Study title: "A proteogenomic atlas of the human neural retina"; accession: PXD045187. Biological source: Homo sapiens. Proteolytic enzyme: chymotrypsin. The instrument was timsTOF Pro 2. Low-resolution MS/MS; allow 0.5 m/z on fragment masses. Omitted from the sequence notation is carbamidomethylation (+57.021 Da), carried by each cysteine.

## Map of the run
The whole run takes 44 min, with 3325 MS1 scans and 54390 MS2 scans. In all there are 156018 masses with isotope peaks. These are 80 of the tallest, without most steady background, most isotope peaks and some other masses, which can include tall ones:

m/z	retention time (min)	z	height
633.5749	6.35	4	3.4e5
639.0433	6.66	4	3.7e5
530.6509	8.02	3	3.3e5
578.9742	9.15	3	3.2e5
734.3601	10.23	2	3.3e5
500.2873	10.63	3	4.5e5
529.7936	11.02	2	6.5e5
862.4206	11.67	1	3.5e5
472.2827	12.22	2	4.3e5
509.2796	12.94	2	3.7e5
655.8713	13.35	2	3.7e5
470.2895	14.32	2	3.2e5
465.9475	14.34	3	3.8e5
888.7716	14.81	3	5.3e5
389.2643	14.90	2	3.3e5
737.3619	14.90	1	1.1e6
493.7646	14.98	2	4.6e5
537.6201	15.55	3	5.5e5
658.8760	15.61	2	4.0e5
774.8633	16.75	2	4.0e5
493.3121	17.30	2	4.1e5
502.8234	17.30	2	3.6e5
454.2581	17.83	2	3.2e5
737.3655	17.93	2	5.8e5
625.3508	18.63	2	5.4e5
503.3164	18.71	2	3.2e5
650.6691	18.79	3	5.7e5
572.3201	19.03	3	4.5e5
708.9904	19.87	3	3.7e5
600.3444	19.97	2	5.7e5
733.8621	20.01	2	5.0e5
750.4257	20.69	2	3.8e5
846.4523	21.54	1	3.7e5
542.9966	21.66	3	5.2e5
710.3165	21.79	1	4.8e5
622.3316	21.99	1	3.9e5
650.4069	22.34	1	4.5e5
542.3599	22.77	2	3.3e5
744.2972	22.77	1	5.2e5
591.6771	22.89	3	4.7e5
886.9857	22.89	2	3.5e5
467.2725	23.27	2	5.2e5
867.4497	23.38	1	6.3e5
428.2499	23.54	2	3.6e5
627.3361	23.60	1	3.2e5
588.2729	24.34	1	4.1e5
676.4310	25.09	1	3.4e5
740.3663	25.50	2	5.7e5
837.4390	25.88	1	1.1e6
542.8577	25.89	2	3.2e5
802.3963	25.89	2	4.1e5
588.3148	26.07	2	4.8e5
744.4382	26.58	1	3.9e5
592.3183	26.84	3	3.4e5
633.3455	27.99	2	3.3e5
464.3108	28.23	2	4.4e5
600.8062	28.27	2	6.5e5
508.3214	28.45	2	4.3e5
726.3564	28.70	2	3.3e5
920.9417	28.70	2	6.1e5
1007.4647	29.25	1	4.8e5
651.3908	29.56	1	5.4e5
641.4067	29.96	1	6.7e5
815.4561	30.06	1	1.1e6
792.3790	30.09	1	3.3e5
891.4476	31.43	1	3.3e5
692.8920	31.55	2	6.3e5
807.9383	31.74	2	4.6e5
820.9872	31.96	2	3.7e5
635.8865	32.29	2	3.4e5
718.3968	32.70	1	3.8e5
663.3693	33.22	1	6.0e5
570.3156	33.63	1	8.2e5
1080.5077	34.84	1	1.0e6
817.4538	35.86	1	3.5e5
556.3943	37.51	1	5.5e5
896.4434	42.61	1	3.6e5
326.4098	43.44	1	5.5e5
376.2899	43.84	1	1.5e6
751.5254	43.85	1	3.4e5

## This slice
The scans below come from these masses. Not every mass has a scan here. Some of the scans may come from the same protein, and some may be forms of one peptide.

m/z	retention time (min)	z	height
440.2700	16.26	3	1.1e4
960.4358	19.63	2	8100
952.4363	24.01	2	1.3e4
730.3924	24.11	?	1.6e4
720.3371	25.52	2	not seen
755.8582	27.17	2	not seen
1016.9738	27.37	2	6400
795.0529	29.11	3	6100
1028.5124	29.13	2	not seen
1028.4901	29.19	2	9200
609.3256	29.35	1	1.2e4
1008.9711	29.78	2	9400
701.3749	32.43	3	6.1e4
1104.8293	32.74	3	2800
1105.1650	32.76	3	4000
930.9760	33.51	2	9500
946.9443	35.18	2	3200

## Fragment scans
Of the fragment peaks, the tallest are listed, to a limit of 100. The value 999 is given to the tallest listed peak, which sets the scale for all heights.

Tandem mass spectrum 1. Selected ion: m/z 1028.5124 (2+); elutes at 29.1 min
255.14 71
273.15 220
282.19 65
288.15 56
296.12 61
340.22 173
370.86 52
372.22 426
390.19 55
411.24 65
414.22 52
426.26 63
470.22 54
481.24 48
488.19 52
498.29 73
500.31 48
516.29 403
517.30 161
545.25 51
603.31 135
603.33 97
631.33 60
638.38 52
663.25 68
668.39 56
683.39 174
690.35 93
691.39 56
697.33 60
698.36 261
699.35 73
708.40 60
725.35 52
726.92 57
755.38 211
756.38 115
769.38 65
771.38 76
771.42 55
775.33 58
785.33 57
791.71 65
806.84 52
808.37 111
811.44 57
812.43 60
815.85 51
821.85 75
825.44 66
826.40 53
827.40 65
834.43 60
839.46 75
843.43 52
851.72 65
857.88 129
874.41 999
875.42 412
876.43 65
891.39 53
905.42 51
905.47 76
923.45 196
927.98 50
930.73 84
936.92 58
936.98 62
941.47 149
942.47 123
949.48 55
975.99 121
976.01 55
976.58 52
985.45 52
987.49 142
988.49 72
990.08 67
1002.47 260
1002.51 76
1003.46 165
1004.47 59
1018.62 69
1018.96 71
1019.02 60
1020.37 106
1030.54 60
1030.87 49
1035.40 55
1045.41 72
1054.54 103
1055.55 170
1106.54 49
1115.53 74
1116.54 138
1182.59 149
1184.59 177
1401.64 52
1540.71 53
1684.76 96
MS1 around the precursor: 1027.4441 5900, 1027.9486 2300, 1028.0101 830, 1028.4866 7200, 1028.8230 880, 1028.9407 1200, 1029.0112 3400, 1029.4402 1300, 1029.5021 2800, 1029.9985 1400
Top hit: NSAVPSAGASVIQPSSSPLEAS [90%]
From: Reticulon-4 (RTN4, Q9NQC3)
Fragment assignments: 255.14 (b3-H2O) | 273.15 (b3) | 288.15 (y3-H2O) | 372.22 (b4) | 498.29 (y5-H2O) | 516.29 (y5) | 517.30 (y5 iso1) | 603.31 (y6) | 690.35 (y7) | 755.38 (b9) | 756.38 (b9 iso1) | 825.44 (b10-NH3) | 874.41 (y9) | 875.42 (y9 iso1) | 923.45 (b11-H2O) | 941.47 (b11) | 985.45 (y10-NH3) | 1002.47 (y10) | 1054.54 (b12) | 1115.53 (y11) | 1182.59 (b13) | 1540.71 (b17) | 1684.76 (y18)

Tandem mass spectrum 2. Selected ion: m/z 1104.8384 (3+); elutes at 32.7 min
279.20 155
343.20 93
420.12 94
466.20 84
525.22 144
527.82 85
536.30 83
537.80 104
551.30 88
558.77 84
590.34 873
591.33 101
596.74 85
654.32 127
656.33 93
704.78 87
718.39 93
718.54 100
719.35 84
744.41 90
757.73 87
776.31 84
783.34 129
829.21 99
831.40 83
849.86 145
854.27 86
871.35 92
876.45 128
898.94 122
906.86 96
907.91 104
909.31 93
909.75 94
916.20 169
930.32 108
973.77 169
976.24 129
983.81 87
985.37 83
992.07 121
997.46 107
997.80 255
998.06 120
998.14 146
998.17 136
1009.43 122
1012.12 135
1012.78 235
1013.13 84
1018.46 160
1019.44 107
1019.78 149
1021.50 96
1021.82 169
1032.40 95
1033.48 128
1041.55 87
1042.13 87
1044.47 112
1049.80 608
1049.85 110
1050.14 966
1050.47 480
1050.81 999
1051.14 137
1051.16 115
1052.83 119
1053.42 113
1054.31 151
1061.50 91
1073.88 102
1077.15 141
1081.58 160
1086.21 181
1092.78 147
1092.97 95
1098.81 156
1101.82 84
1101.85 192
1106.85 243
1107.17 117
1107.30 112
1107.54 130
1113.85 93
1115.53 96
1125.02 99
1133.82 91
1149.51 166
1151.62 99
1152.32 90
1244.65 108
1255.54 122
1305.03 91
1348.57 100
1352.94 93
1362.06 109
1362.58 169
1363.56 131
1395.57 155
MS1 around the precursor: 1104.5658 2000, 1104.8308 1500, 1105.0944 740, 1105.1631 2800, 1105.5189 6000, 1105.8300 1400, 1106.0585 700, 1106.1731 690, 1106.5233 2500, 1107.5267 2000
Top hit: SEMAKVEQPVPDHSELVEDSSPDSEPVDLF [60%]
From: Reticulon-4 (RTN4, Q9NQC3), if the peptide is right
Fragment assignments: 279.20 (y2) | 590.34 (y5) | 591.33 (y5 iso1) | 656.33 (b12++) | 1018.46 (y9) | 1019.44 (y9 iso1) | 1049.80 (b29+++) | 1081.58 (b10-H2O) | 1107.54 (y20++) | 1362.06 (b25++)

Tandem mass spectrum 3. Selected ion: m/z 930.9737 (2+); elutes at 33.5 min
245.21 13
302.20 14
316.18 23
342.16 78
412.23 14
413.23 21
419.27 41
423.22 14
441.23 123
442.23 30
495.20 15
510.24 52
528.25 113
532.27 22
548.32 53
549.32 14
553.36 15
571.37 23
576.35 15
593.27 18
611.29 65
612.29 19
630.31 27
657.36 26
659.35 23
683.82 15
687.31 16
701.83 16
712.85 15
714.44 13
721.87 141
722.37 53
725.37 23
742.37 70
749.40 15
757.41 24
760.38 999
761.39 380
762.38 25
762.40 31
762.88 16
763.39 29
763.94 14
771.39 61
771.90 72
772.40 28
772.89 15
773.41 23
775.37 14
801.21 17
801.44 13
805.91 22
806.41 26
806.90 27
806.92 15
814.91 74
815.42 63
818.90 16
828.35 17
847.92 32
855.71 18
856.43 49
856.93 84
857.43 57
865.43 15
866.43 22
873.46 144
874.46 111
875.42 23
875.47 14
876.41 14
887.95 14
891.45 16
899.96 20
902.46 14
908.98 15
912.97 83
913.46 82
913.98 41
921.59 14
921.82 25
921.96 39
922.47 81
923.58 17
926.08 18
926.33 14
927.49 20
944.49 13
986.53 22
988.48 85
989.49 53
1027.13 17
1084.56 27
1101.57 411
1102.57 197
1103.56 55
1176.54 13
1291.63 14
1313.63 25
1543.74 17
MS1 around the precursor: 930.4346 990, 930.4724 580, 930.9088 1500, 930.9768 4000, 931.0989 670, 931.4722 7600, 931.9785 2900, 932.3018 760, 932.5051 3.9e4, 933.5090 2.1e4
Top hit: SLDNTKDTLLPDEVSTL [99%]
From: Reticulon-4 (RTN4, Q9NQC3)
Fragment assignments: 316.18 (b3) | 413.23 (b4-NH3) | 419.27 (y4) | 548.32 (y5) | 549.32 (y5 iso1) | 659.35 (b6) | 721.87 (b13++) | 742.37 (y7-H2O) | 757.41 (b7-NH3) | 760.38 (y7) | 761.39 (y7 iso1) | 857.43 (b8-H2O) | 873.46 (y8) | 875.42 (b8) | 921.96 (p-H2O++) | 986.53 (y9) | 988.48 (b9) | 989.49 (b9 iso1) | 1084.56 (b10-NH3) | 1101.57 (b10) | 1102.57 (b10 iso1) | 1313.63 (b12)

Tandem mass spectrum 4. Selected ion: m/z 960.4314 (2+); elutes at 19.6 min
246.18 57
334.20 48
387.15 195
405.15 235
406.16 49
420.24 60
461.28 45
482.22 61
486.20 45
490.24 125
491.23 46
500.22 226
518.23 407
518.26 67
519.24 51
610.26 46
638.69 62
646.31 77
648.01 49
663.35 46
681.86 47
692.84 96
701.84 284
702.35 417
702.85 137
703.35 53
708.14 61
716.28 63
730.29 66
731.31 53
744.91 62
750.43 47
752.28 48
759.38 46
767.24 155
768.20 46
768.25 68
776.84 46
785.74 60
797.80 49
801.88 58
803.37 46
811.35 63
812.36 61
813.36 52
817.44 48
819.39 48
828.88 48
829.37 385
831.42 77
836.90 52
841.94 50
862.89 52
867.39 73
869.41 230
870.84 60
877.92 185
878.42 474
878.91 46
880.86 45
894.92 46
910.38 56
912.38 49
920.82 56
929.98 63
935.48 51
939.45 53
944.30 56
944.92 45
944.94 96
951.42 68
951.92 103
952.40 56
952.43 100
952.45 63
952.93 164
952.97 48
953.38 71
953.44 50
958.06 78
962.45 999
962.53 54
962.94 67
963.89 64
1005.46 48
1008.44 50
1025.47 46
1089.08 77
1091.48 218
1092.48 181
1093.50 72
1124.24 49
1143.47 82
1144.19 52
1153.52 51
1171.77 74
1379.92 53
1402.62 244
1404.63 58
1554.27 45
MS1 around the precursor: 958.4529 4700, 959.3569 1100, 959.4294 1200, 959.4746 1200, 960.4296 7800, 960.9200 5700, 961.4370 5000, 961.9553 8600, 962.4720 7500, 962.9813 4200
Top hit: SDDSIPDVPQKQDETVM[Oxidation] [95%]
From: Reticulon-4 (RTN4, Q9NQC3)
Fragment assignments: 387.15 (b4-H2O) | 405.15 (b4) | 406.16 (b4 iso1) | 490.24 (a5) | 500.22 (b5-H2O) | 518.23 (b5) | 610.26 (y5) | 692.84 (y12-H2O++) | 701.84 (y12++) | 730.29 (b7) | 801.88 (y14++) | 811.35 (b8-H2O) | 829.37 (b8) | 877.92 (b16++) | 1091.48 (y9) | 1092.48 (y9 iso1) | 1402.62 (y12)

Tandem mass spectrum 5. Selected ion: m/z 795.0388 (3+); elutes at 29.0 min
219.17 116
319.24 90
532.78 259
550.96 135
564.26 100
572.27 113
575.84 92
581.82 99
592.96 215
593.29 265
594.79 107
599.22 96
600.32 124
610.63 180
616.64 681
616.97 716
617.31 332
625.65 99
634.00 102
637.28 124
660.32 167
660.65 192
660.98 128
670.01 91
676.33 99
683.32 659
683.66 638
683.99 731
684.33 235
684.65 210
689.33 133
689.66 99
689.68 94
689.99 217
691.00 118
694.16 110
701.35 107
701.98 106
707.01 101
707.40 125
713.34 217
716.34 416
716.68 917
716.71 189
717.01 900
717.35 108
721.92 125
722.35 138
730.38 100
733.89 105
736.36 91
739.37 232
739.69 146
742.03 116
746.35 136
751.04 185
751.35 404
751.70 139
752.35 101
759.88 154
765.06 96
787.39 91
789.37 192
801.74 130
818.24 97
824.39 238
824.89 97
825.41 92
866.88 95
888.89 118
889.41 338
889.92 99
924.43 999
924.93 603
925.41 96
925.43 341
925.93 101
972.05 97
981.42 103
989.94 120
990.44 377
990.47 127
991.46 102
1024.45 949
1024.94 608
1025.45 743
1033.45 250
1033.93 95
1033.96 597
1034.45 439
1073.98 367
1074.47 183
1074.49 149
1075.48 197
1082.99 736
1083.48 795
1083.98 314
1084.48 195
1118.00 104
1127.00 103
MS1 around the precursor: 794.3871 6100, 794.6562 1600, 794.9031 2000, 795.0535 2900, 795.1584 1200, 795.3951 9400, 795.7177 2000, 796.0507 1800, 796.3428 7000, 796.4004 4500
Top hit: ESIKHEPENPPPYEEAMSVSL [98%]
From: Reticulon-4 (RTN4, Q9NQC3)
Fragment assignments: 219.17 (y2) | 532.78 (b9++) | 616.97 (b16+++) | 736.36 (y7) | 759.88 (b13++) | 789.37 (p-H2O+++) | 824.39 (b14++) | 888.89 (b15++) | 924.43 (b16++) | 990.44 (b17++) | 1033.96 (b18++) | 1083.48 (b19++)

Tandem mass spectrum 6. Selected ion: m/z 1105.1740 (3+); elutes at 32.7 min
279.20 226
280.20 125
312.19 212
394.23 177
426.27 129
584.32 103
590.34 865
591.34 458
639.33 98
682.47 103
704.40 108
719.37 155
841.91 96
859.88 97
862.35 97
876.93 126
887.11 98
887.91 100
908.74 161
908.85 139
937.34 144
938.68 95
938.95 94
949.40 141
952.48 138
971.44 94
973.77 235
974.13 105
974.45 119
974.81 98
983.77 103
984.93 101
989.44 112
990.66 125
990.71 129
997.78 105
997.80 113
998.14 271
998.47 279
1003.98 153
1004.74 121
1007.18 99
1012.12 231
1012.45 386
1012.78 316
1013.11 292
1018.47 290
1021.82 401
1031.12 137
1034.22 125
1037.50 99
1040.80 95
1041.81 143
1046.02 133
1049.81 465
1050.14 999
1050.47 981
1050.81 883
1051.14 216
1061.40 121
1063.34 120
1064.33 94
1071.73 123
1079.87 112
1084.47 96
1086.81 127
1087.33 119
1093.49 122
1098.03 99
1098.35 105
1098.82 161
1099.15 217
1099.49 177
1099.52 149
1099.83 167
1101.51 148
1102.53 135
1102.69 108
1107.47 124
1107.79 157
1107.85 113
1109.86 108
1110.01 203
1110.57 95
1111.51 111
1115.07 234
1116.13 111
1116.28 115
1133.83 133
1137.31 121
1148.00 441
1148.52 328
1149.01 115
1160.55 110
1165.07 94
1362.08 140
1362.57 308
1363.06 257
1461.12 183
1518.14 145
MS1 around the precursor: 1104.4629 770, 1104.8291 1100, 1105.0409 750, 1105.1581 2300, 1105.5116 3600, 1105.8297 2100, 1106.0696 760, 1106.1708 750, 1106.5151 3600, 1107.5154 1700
Top hit: SEMAKVEQPVPDHSELVEDSSPDSEPVDLF selected as M+1 [90%]
From: Reticulon-4 (RTN4, Q9NQC3)
Fragment assignments: 279.20 (y2) | 394.23 (y3) | 590.34 (y5) | 719.37 (y6) | 938.95 (b17++) | 1012.45 (b28+++) | 1018.47 (y9) | 1050.14 (b29+++ or y19-H2O++) | 1099.49 (b10) | 1107.79 (y20++) | 1148.00 (b21++) | 1362.57 (b25++)

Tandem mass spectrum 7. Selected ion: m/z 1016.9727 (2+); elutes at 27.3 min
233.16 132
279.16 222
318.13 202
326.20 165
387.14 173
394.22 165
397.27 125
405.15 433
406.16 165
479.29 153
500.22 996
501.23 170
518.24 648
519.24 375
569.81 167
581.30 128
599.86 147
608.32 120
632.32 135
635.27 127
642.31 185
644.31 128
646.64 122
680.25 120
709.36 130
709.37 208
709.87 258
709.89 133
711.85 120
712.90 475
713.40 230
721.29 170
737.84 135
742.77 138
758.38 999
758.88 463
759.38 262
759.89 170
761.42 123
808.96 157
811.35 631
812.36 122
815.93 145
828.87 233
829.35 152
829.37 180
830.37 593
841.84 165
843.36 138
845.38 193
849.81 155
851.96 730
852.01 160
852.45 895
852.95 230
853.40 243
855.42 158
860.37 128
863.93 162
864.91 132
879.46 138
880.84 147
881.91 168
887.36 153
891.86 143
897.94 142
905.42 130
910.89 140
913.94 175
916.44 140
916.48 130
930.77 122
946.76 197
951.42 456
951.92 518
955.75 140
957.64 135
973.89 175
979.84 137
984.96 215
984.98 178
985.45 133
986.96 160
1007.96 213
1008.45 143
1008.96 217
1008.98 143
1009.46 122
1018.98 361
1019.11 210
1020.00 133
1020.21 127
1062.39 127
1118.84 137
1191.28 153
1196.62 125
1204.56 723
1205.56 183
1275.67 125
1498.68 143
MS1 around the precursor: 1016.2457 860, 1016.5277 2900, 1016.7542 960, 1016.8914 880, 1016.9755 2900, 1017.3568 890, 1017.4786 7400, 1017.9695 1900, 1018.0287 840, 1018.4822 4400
Compared with scan 4, this peptide measures about 113.08 Da heavier. Shared peaks include scan 4's b4, b5 and b8. Shifted by that mass, divided by the ion's charge: scan 4's y9 to 1204.56 (y10 here), y12++ to 758.38 (y13++ here).
Top hit: SDDSIPDVPQKQDETVM[Oxidation]L [99%]
From: Reticulon-4 (RTN4, Q9NQC3)
Fragment assignments: 279.16 (y2) | 318.13 (b3) | 387.14 (b4-H2O) | 405.15 (b4) | 406.16 (b4 iso1) | 479.29 (y4) | 500.22 (b5-H2O) | 501.23 (b5-H2O iso1) | 518.24 (b5) | 608.32 (y5) | 709.87 (y12++) | 758.38 (y13++) | 811.35 (b8-H2O) | 812.36 (b8-H2O iso1) | 829.37 (b8) | 951.92 (b17++) | 1007.96 (p-H2O++) | 1204.56 (y10) | 1205.56 (y10 iso1) | 1498.68 (y13-NH3)

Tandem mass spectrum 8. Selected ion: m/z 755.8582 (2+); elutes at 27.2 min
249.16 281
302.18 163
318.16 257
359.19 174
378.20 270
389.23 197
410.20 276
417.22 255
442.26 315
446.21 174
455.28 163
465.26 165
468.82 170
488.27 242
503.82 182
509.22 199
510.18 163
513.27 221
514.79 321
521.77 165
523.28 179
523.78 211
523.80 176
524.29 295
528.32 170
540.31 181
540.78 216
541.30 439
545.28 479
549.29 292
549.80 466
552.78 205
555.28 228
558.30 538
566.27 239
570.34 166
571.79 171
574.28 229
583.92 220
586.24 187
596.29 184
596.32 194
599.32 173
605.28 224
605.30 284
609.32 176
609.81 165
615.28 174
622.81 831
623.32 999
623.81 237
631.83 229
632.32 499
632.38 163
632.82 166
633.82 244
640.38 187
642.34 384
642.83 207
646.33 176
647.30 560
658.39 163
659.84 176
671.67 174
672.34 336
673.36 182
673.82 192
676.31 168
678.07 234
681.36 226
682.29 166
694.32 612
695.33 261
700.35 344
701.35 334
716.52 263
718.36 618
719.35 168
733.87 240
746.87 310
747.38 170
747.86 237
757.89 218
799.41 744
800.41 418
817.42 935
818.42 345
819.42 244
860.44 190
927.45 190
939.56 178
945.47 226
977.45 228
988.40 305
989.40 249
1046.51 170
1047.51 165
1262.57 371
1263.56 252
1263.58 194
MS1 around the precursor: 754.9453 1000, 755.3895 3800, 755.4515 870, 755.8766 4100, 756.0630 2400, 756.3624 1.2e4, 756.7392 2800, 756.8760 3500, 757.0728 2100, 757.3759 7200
Top hit: ETKMDLVQTSEVM [99%]
From: Reticulon-4 (RTN4, Q9NQC3)
Fragment assignments: 249.16 (y2) | 359.19 (b3) | 378.20 (y3) | 465.26 (y4) | 566.27 (y5) | 605.30 (b5) | 694.32 (y6) | 695.33 (y6 iso1) | 700.35 (b6-H2O) | 718.36 (b6) | 719.35 (b6 iso1) | 746.87 (p-H2O++) | 799.41 (b7-H2O) | 800.41 (b7-H2O iso1) | 817.42 (b7) | 818.42 (b7 iso1) | 927.45 (b8-H2O) | 945.47 (b8) | 1046.51 (b9) | 1262.57 (b11) | 1263.56 (b11 iso1)

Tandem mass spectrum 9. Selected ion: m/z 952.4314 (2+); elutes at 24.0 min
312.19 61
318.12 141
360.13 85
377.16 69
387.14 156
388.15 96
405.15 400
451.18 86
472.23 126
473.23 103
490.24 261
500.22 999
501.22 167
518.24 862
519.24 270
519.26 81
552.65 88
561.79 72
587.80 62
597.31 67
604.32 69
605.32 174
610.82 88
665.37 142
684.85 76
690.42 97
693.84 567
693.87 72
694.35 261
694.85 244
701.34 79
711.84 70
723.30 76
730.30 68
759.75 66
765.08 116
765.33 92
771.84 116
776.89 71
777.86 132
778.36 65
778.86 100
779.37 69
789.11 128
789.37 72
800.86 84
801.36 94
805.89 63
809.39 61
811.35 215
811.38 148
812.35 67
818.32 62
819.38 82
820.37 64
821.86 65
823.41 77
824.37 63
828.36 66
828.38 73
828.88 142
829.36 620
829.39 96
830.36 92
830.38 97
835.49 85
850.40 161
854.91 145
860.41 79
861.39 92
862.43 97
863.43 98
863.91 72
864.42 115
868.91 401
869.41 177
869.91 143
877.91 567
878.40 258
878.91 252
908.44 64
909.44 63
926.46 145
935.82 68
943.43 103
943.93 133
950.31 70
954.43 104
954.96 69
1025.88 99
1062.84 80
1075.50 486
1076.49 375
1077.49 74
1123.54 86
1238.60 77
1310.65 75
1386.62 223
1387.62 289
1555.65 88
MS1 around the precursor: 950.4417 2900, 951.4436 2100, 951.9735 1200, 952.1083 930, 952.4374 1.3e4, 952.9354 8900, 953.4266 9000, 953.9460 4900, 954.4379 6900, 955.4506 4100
Compared with scan 4, this peptide measures about 16.00 Da lighter. The peaks in common include that scan's b4, b5, b7, b8 and b16++. Moved by the same mass, divided by the ion's charge: scan 4's y9 to 1075.50, y12 to 1386.62, y12++ to 693.84.
Top hit: SDDSIPDVPQKQDETVM [99%]
From: Reticulon-4 (RTN4, Q9NQC3)
Fragment assignments: 318.12 (b3) | 377.16 (a4) | 387.14 (b4-H2O) | 405.15 (b4) | 490.24 (a5) | 500.22 (b5-H2O) | 501.22 (b5-H2O iso1) | 518.24 (b5) | 519.24 (b5 iso1) | 587.80 (y10++) | 597.31 (b6-H2O) | 684.85 (y12-H2O++) | 693.84 (y12++) | 730.30 (b7) | 777.86 (b14++) | 801.36 (a8) | 811.35 (b8-H2O) | 828.38 (b15++) | 829.36 (b8) | 850.40 (y7) | 868.91 (b16-H2O++) | 877.91 (b16++) | 908.44 (b9-H2O) | 926.46 (b9) | 943.43 (p-H2O++) | 1075.50 (y9) | 1076.49 (y9 iso1) | 1310.65 (b12) | 1386.62 (y12)

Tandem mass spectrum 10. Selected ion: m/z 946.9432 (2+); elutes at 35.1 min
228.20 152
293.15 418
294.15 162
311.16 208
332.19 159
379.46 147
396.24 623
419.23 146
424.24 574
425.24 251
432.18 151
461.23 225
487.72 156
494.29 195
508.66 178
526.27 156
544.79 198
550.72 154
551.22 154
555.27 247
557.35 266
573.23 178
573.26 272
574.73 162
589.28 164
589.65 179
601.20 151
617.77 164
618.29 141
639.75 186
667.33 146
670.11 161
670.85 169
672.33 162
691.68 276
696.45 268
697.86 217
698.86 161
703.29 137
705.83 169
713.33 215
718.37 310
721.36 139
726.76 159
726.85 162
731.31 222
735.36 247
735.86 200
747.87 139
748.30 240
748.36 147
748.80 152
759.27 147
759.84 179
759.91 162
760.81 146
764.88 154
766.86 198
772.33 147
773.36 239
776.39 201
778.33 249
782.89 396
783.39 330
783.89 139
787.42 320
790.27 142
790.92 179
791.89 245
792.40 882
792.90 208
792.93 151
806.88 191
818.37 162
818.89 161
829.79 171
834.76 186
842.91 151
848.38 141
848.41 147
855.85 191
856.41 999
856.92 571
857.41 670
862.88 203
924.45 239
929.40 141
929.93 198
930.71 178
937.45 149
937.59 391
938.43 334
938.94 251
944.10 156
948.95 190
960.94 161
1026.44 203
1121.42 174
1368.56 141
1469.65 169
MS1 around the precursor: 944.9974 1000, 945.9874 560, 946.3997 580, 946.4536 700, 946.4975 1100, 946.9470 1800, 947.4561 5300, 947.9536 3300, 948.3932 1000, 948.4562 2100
Top hit: VKESLTETSFESMIEY [90%]
From: Reticulon-4 (RTN4, Q9NQC3)
Fragment assignments: 228.20 (b2) | 293.15 (y2-H2O) | 311.16 (y2) | 424.24 (y3) | 555.27 (y4) | 557.35 (b5) | 787.42 (b7) | 856.41 (b15++) | 937.59 (p-H2O++) | 1469.65 (b13)

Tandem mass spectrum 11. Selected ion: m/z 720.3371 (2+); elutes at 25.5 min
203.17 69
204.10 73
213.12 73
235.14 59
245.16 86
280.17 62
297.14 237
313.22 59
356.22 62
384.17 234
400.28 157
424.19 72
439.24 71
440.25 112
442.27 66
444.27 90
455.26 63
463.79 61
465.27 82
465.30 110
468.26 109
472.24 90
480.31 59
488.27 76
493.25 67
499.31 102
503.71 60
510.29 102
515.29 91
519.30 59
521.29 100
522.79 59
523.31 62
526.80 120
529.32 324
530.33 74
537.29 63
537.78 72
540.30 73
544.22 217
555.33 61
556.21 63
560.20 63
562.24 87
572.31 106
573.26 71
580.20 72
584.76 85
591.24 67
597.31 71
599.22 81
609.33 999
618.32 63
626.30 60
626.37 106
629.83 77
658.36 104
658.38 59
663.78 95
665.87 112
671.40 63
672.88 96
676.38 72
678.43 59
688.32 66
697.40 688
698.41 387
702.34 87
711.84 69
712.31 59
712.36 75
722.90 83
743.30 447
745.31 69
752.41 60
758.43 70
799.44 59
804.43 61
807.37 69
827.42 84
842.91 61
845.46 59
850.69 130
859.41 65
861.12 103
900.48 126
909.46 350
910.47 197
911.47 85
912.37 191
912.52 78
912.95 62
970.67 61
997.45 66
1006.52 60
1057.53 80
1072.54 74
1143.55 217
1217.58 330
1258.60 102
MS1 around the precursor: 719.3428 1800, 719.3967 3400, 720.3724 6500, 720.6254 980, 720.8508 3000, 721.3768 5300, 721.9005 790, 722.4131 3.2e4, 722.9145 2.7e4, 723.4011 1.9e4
Top hit: KLSAEPAPDFSDY [99%]
From: Reticulon-4 (RTN4, Q9NQC3)
Fragment assignments: 297.14 (y2) | 384.17 (y3) | 400.28 (b4) | 529.32 (b5) | 530.33 (b5 iso1) | 572.31 (b11++) | 609.33 (b6-NH3) | 626.37 (b6) | 697.40 (b7) | 698.41 (b7 iso1) | 743.30 (y6) | 909.46 (b9) | 910.47 (b9 iso1) | 1143.55 (b11) | 1258.60 (b12)

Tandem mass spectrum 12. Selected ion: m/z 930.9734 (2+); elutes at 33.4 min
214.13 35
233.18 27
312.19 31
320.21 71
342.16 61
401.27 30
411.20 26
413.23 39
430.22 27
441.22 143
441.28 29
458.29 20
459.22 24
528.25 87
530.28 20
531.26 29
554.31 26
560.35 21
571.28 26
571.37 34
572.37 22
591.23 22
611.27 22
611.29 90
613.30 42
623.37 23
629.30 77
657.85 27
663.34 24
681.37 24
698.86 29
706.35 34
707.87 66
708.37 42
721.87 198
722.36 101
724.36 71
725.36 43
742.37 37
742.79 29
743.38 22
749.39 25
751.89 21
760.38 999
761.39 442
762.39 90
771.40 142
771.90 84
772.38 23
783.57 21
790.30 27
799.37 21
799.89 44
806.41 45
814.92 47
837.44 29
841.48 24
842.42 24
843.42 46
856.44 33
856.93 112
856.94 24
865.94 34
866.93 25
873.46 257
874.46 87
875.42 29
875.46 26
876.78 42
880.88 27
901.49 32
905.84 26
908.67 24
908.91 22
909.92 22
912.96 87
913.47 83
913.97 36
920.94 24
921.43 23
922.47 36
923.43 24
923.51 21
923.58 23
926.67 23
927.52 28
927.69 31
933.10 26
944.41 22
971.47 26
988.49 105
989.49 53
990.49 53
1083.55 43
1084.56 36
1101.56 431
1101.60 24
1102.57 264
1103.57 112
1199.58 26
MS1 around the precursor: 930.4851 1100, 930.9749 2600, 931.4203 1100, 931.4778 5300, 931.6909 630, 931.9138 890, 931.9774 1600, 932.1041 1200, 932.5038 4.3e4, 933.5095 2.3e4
The same precursor as scan 3 and at about the same time. The peaks in common include scan 3's b8, b9, b10, b13++, y7 and y8.
Top hit: SLDNTKDTLLPDEVSTL [99%]
From: Reticulon-4 (RTN4, Q9NQC3)
Fragment assignments: 233.18 (y2) | 320.21 (y3) | 401.27 (y4-H2O) | 413.23 (b4-NH3) | 430.22 (b4) | 530.28 (y5-H2O) | 531.26 (b5) | 663.34 (y6) | 721.87 (b13++) | 742.37 (y7-H2O) | 760.38 (y7) | 761.39 (y7 iso1) | 771.40 (b14++) | 873.46 (y8) | 874.46 (y8 iso1) | 875.42 (b8) | 971.47 (b9-NH3) | 988.49 (b9) | 989.49 (b9 iso1) | 1083.55 (b10-H2O) | 1101.56 (b10)

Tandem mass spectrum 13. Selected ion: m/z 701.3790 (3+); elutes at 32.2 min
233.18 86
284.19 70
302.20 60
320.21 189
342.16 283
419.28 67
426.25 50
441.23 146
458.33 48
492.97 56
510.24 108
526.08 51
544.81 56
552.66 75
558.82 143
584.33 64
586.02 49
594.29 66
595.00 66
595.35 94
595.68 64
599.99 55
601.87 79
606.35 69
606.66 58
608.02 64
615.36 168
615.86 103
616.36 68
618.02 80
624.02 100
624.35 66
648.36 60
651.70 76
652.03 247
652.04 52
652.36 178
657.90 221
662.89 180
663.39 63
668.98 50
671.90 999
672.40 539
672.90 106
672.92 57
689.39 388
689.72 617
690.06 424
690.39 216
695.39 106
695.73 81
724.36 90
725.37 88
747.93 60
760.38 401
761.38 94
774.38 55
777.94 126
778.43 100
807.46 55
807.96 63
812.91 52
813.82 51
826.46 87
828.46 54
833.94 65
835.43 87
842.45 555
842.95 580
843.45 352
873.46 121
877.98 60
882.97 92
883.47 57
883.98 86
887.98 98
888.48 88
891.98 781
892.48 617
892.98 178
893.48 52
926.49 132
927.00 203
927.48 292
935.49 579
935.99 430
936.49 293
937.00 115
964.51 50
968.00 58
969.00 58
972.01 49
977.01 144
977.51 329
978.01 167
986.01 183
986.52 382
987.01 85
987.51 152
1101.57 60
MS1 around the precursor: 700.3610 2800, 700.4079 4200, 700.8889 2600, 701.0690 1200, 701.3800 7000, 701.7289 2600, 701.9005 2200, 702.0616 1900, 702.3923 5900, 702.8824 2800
Compared with scan 3, this peptide measures about 241.18 Da heavier. Shared peaks include that scan's y4, y7, y8 and y9. Moved by the same mass, divided by the ion's charge: scan 3's b13++ to 842.45 (b15++ here).
Top hit: KLSLDNTKDTLLPDEVSTL [99%]
From: Reticulon-4 (RTN4, Q9NQC3)
Fragment assignments: 233.18 (y2) | 302.20 (y3-H2O) | 320.21 (y3) | 419.28 (y4) | 558.82 (b10++) | 615.36 (b11++) | 663.39 (y6) | 671.90 (b12++) | 695.39 (p-H2O+++) | 760.38 (y7) | 761.38 (y7 iso1) | 777.94 (b14++) | 842.45 (b15++) | 873.46 (y8) | 882.97 (b16-H2O++) | 891.98 (b16++) | 926.49 (b17-H2O++) | 935.49 (b17++) | 977.01 (b18-H2O++) | 986.01 (b18++) | 986.52 (y9)

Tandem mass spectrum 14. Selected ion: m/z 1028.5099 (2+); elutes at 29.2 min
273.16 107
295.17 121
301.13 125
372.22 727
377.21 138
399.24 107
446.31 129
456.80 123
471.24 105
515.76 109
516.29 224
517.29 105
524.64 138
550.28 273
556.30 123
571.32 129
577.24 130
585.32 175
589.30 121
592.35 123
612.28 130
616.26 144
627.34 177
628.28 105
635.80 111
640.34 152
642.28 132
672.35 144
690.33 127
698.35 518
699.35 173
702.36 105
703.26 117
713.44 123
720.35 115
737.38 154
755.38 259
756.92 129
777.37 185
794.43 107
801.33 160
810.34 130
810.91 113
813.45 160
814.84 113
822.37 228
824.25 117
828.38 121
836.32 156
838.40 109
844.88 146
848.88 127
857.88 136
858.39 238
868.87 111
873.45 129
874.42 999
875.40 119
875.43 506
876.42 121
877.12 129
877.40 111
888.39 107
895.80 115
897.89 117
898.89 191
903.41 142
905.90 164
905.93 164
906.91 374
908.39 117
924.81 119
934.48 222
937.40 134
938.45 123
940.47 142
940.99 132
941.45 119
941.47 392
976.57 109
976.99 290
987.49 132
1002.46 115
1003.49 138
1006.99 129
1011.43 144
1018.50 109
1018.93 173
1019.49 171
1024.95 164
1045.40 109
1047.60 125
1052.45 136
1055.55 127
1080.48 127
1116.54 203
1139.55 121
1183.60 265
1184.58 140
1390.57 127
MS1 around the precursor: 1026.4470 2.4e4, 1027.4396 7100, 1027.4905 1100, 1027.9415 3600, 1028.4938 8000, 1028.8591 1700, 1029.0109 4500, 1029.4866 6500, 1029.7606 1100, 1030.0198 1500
The same precursor as scan 1 and at about the same time. The peaks in common include scan 1's b3, b4, b9, b11, y5, y7, y9 and y10.
Top hit: NSAVPSAGASVIQPSSSPLEAS [99%]
From: Reticulon-4 (RTN4, Q9NQC3)
Fragment assignments: 273.16 (b3) | 372.22 (b4) | 516.29 (y5) | 556.30 (b6) | 585.32 (y6-H2O) | 627.34 (b7) | 672.35 (y7-H2O) | 690.33 (y7) | 737.38 (b9-H2O) | 755.38 (b9) | 777.37 (y8) | 874.42 (y9) | 875.40 (y9 iso1) | 941.47 (b11) | 1002.46 (y10) | 1019.49 (p-H2O++)

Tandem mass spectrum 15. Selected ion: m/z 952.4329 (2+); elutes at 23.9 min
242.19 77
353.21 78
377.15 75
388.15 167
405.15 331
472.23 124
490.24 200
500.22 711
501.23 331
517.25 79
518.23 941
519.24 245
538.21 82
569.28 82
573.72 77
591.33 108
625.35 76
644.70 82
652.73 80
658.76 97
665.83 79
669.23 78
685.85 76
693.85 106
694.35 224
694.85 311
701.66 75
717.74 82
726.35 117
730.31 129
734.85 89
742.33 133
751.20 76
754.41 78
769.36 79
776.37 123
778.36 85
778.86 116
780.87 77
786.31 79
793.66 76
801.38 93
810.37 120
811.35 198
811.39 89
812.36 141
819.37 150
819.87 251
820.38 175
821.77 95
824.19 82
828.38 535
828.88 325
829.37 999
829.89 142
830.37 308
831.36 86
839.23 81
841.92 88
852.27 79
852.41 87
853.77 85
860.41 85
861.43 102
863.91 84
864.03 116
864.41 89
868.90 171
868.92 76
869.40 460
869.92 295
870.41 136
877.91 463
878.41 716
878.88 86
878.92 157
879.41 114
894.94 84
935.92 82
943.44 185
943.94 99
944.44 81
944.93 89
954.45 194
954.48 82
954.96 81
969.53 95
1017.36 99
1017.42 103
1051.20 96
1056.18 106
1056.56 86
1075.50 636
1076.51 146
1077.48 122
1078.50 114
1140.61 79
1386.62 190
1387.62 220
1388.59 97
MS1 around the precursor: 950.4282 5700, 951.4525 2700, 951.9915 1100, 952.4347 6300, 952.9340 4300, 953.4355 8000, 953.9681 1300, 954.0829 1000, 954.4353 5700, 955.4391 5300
The same precursor as scan 9 and at about the same time. Shared peaks include scan 9's b5, b7, b8, b15++, b16++, y9, y12 and y12++.
Top hit: SDDSIPDVPQKQDETVM [99%]
From: Reticulon-4 (RTN4, Q9NQC3)
Fragment assignments: 377.15 (a4) | 405.15 (b4) | 490.24 (a5) | 500.22 (b5-H2O) | 518.23 (b5) | 519.24 (b5 iso1) | 693.85 (y12++) | 730.31 (b7) | 801.38 (a8) | 811.35 (b8-H2O) | 828.38 (b15++) | 829.37 (b8) | 877.91 (b16++) | 943.44 (p-H2O++) | 1075.50 (y9) | 1076.51 (y9 iso1) | 1386.62 (y12)

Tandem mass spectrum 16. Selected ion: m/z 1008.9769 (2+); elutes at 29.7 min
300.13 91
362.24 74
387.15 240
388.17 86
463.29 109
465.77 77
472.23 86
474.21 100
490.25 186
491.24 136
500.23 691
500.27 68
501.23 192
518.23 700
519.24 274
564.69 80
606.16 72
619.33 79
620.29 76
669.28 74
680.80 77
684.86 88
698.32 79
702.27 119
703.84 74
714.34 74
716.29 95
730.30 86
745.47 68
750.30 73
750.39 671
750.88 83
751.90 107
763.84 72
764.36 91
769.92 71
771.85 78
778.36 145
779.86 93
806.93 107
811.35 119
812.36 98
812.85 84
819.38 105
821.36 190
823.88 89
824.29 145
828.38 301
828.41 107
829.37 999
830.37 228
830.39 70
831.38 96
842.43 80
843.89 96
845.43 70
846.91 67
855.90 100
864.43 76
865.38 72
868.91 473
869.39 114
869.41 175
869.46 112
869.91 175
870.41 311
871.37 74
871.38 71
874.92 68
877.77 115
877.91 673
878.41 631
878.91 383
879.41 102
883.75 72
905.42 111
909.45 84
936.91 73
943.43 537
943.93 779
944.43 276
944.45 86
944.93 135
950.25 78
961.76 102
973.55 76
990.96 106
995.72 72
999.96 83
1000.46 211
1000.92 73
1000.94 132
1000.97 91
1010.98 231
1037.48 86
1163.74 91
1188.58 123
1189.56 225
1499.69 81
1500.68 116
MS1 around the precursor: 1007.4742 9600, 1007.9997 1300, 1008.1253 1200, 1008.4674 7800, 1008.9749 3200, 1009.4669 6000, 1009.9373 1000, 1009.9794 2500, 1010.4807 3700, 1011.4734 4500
Relative to scan 7, the neutral mass is about 15.99 Da lighter. The peaks in common include that scan's b5 and b8. Moved by the same mass, divided by the ion's charge: that scan's b17++ to 943.43, y4 to 463.29, y10 to 1188.58, y13++ to 750.39.
Top hit: SDDSIPDVPQKQDETVML [99%]
From: Reticulon-4 (RTN4, Q9NQC3)
Fragment assignments: 300.13 (b3-H2O) | 362.24 (y3) | 387.15 (b4-H2O) | 388.17 (b4-H2O iso1) | 463.29 (y4) | 490.25 (a5) | 500.23 (b5-H2O) | 518.23 (b5) | 519.24 (b5 iso1) | 730.30 (b7) | 750.39 (y13++) | 806.93 (y14++) | 811.35 (b8-H2O) | 828.38 (b15++) | 829.37 (b8) | 830.37 (b8 iso1) | 877.91 (b16++) | 943.43 (b17++) | 999.96 (p-H2O++) | 1037.48 (b10-NH3) | 1188.58 (y10) | 1499.69 (y13)

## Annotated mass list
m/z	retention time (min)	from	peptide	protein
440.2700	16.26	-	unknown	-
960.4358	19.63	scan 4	SDDSIPDVPQKQDETVM[Oxidation]	RTN4
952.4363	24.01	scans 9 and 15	SDDSIPDVPQKQDETVM	RTN4
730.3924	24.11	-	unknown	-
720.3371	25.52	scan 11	KLSAEPAPDFSDY	RTN4
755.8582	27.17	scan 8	ETKMDLVQTSEVM	RTN4
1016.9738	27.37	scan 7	SDDSIPDVPQKQDETVM[Oxidation]L	RTN4
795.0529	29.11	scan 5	ESIKHEPENPPPYEEAMSVSL	RTN4
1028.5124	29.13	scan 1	NSAVPSAGASVIQPSSSPLEAS	RTN4
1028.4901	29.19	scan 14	NSAVPSAGASVIQPSSSPLEAS	RTN4
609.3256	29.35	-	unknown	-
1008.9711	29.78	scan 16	SDDSIPDVPQKQDETVML	RTN4
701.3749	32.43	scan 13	KLSLDNTKDTLLPDEVSTL	RTN4
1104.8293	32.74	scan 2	SEMAKVEQPVPDHSELVEDSSPDSEPVDLF (uncertain)	RTN4, if the peptide is right
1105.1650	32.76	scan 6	SEMAKVEQPVPDHSELVEDSSPDSEPVDLF selected as M+1	RTN4
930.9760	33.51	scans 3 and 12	SLDNTKDTLLPDEVSTL	RTN4
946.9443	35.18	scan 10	VKESLTETSFESMIEY	RTN4

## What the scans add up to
- Scans 1, 3, 4, 5, 6, 7, 8, 9, 10, 11, 12, 13, 14, 15 and 16: 10 peptides of Reticulon-4 (RTN4, Q9NQC3). These scans cover residues 574-586, 621-642, 647-667, 706-782 and 804-822 of its 1192 residues. Scan 2 may belong here too.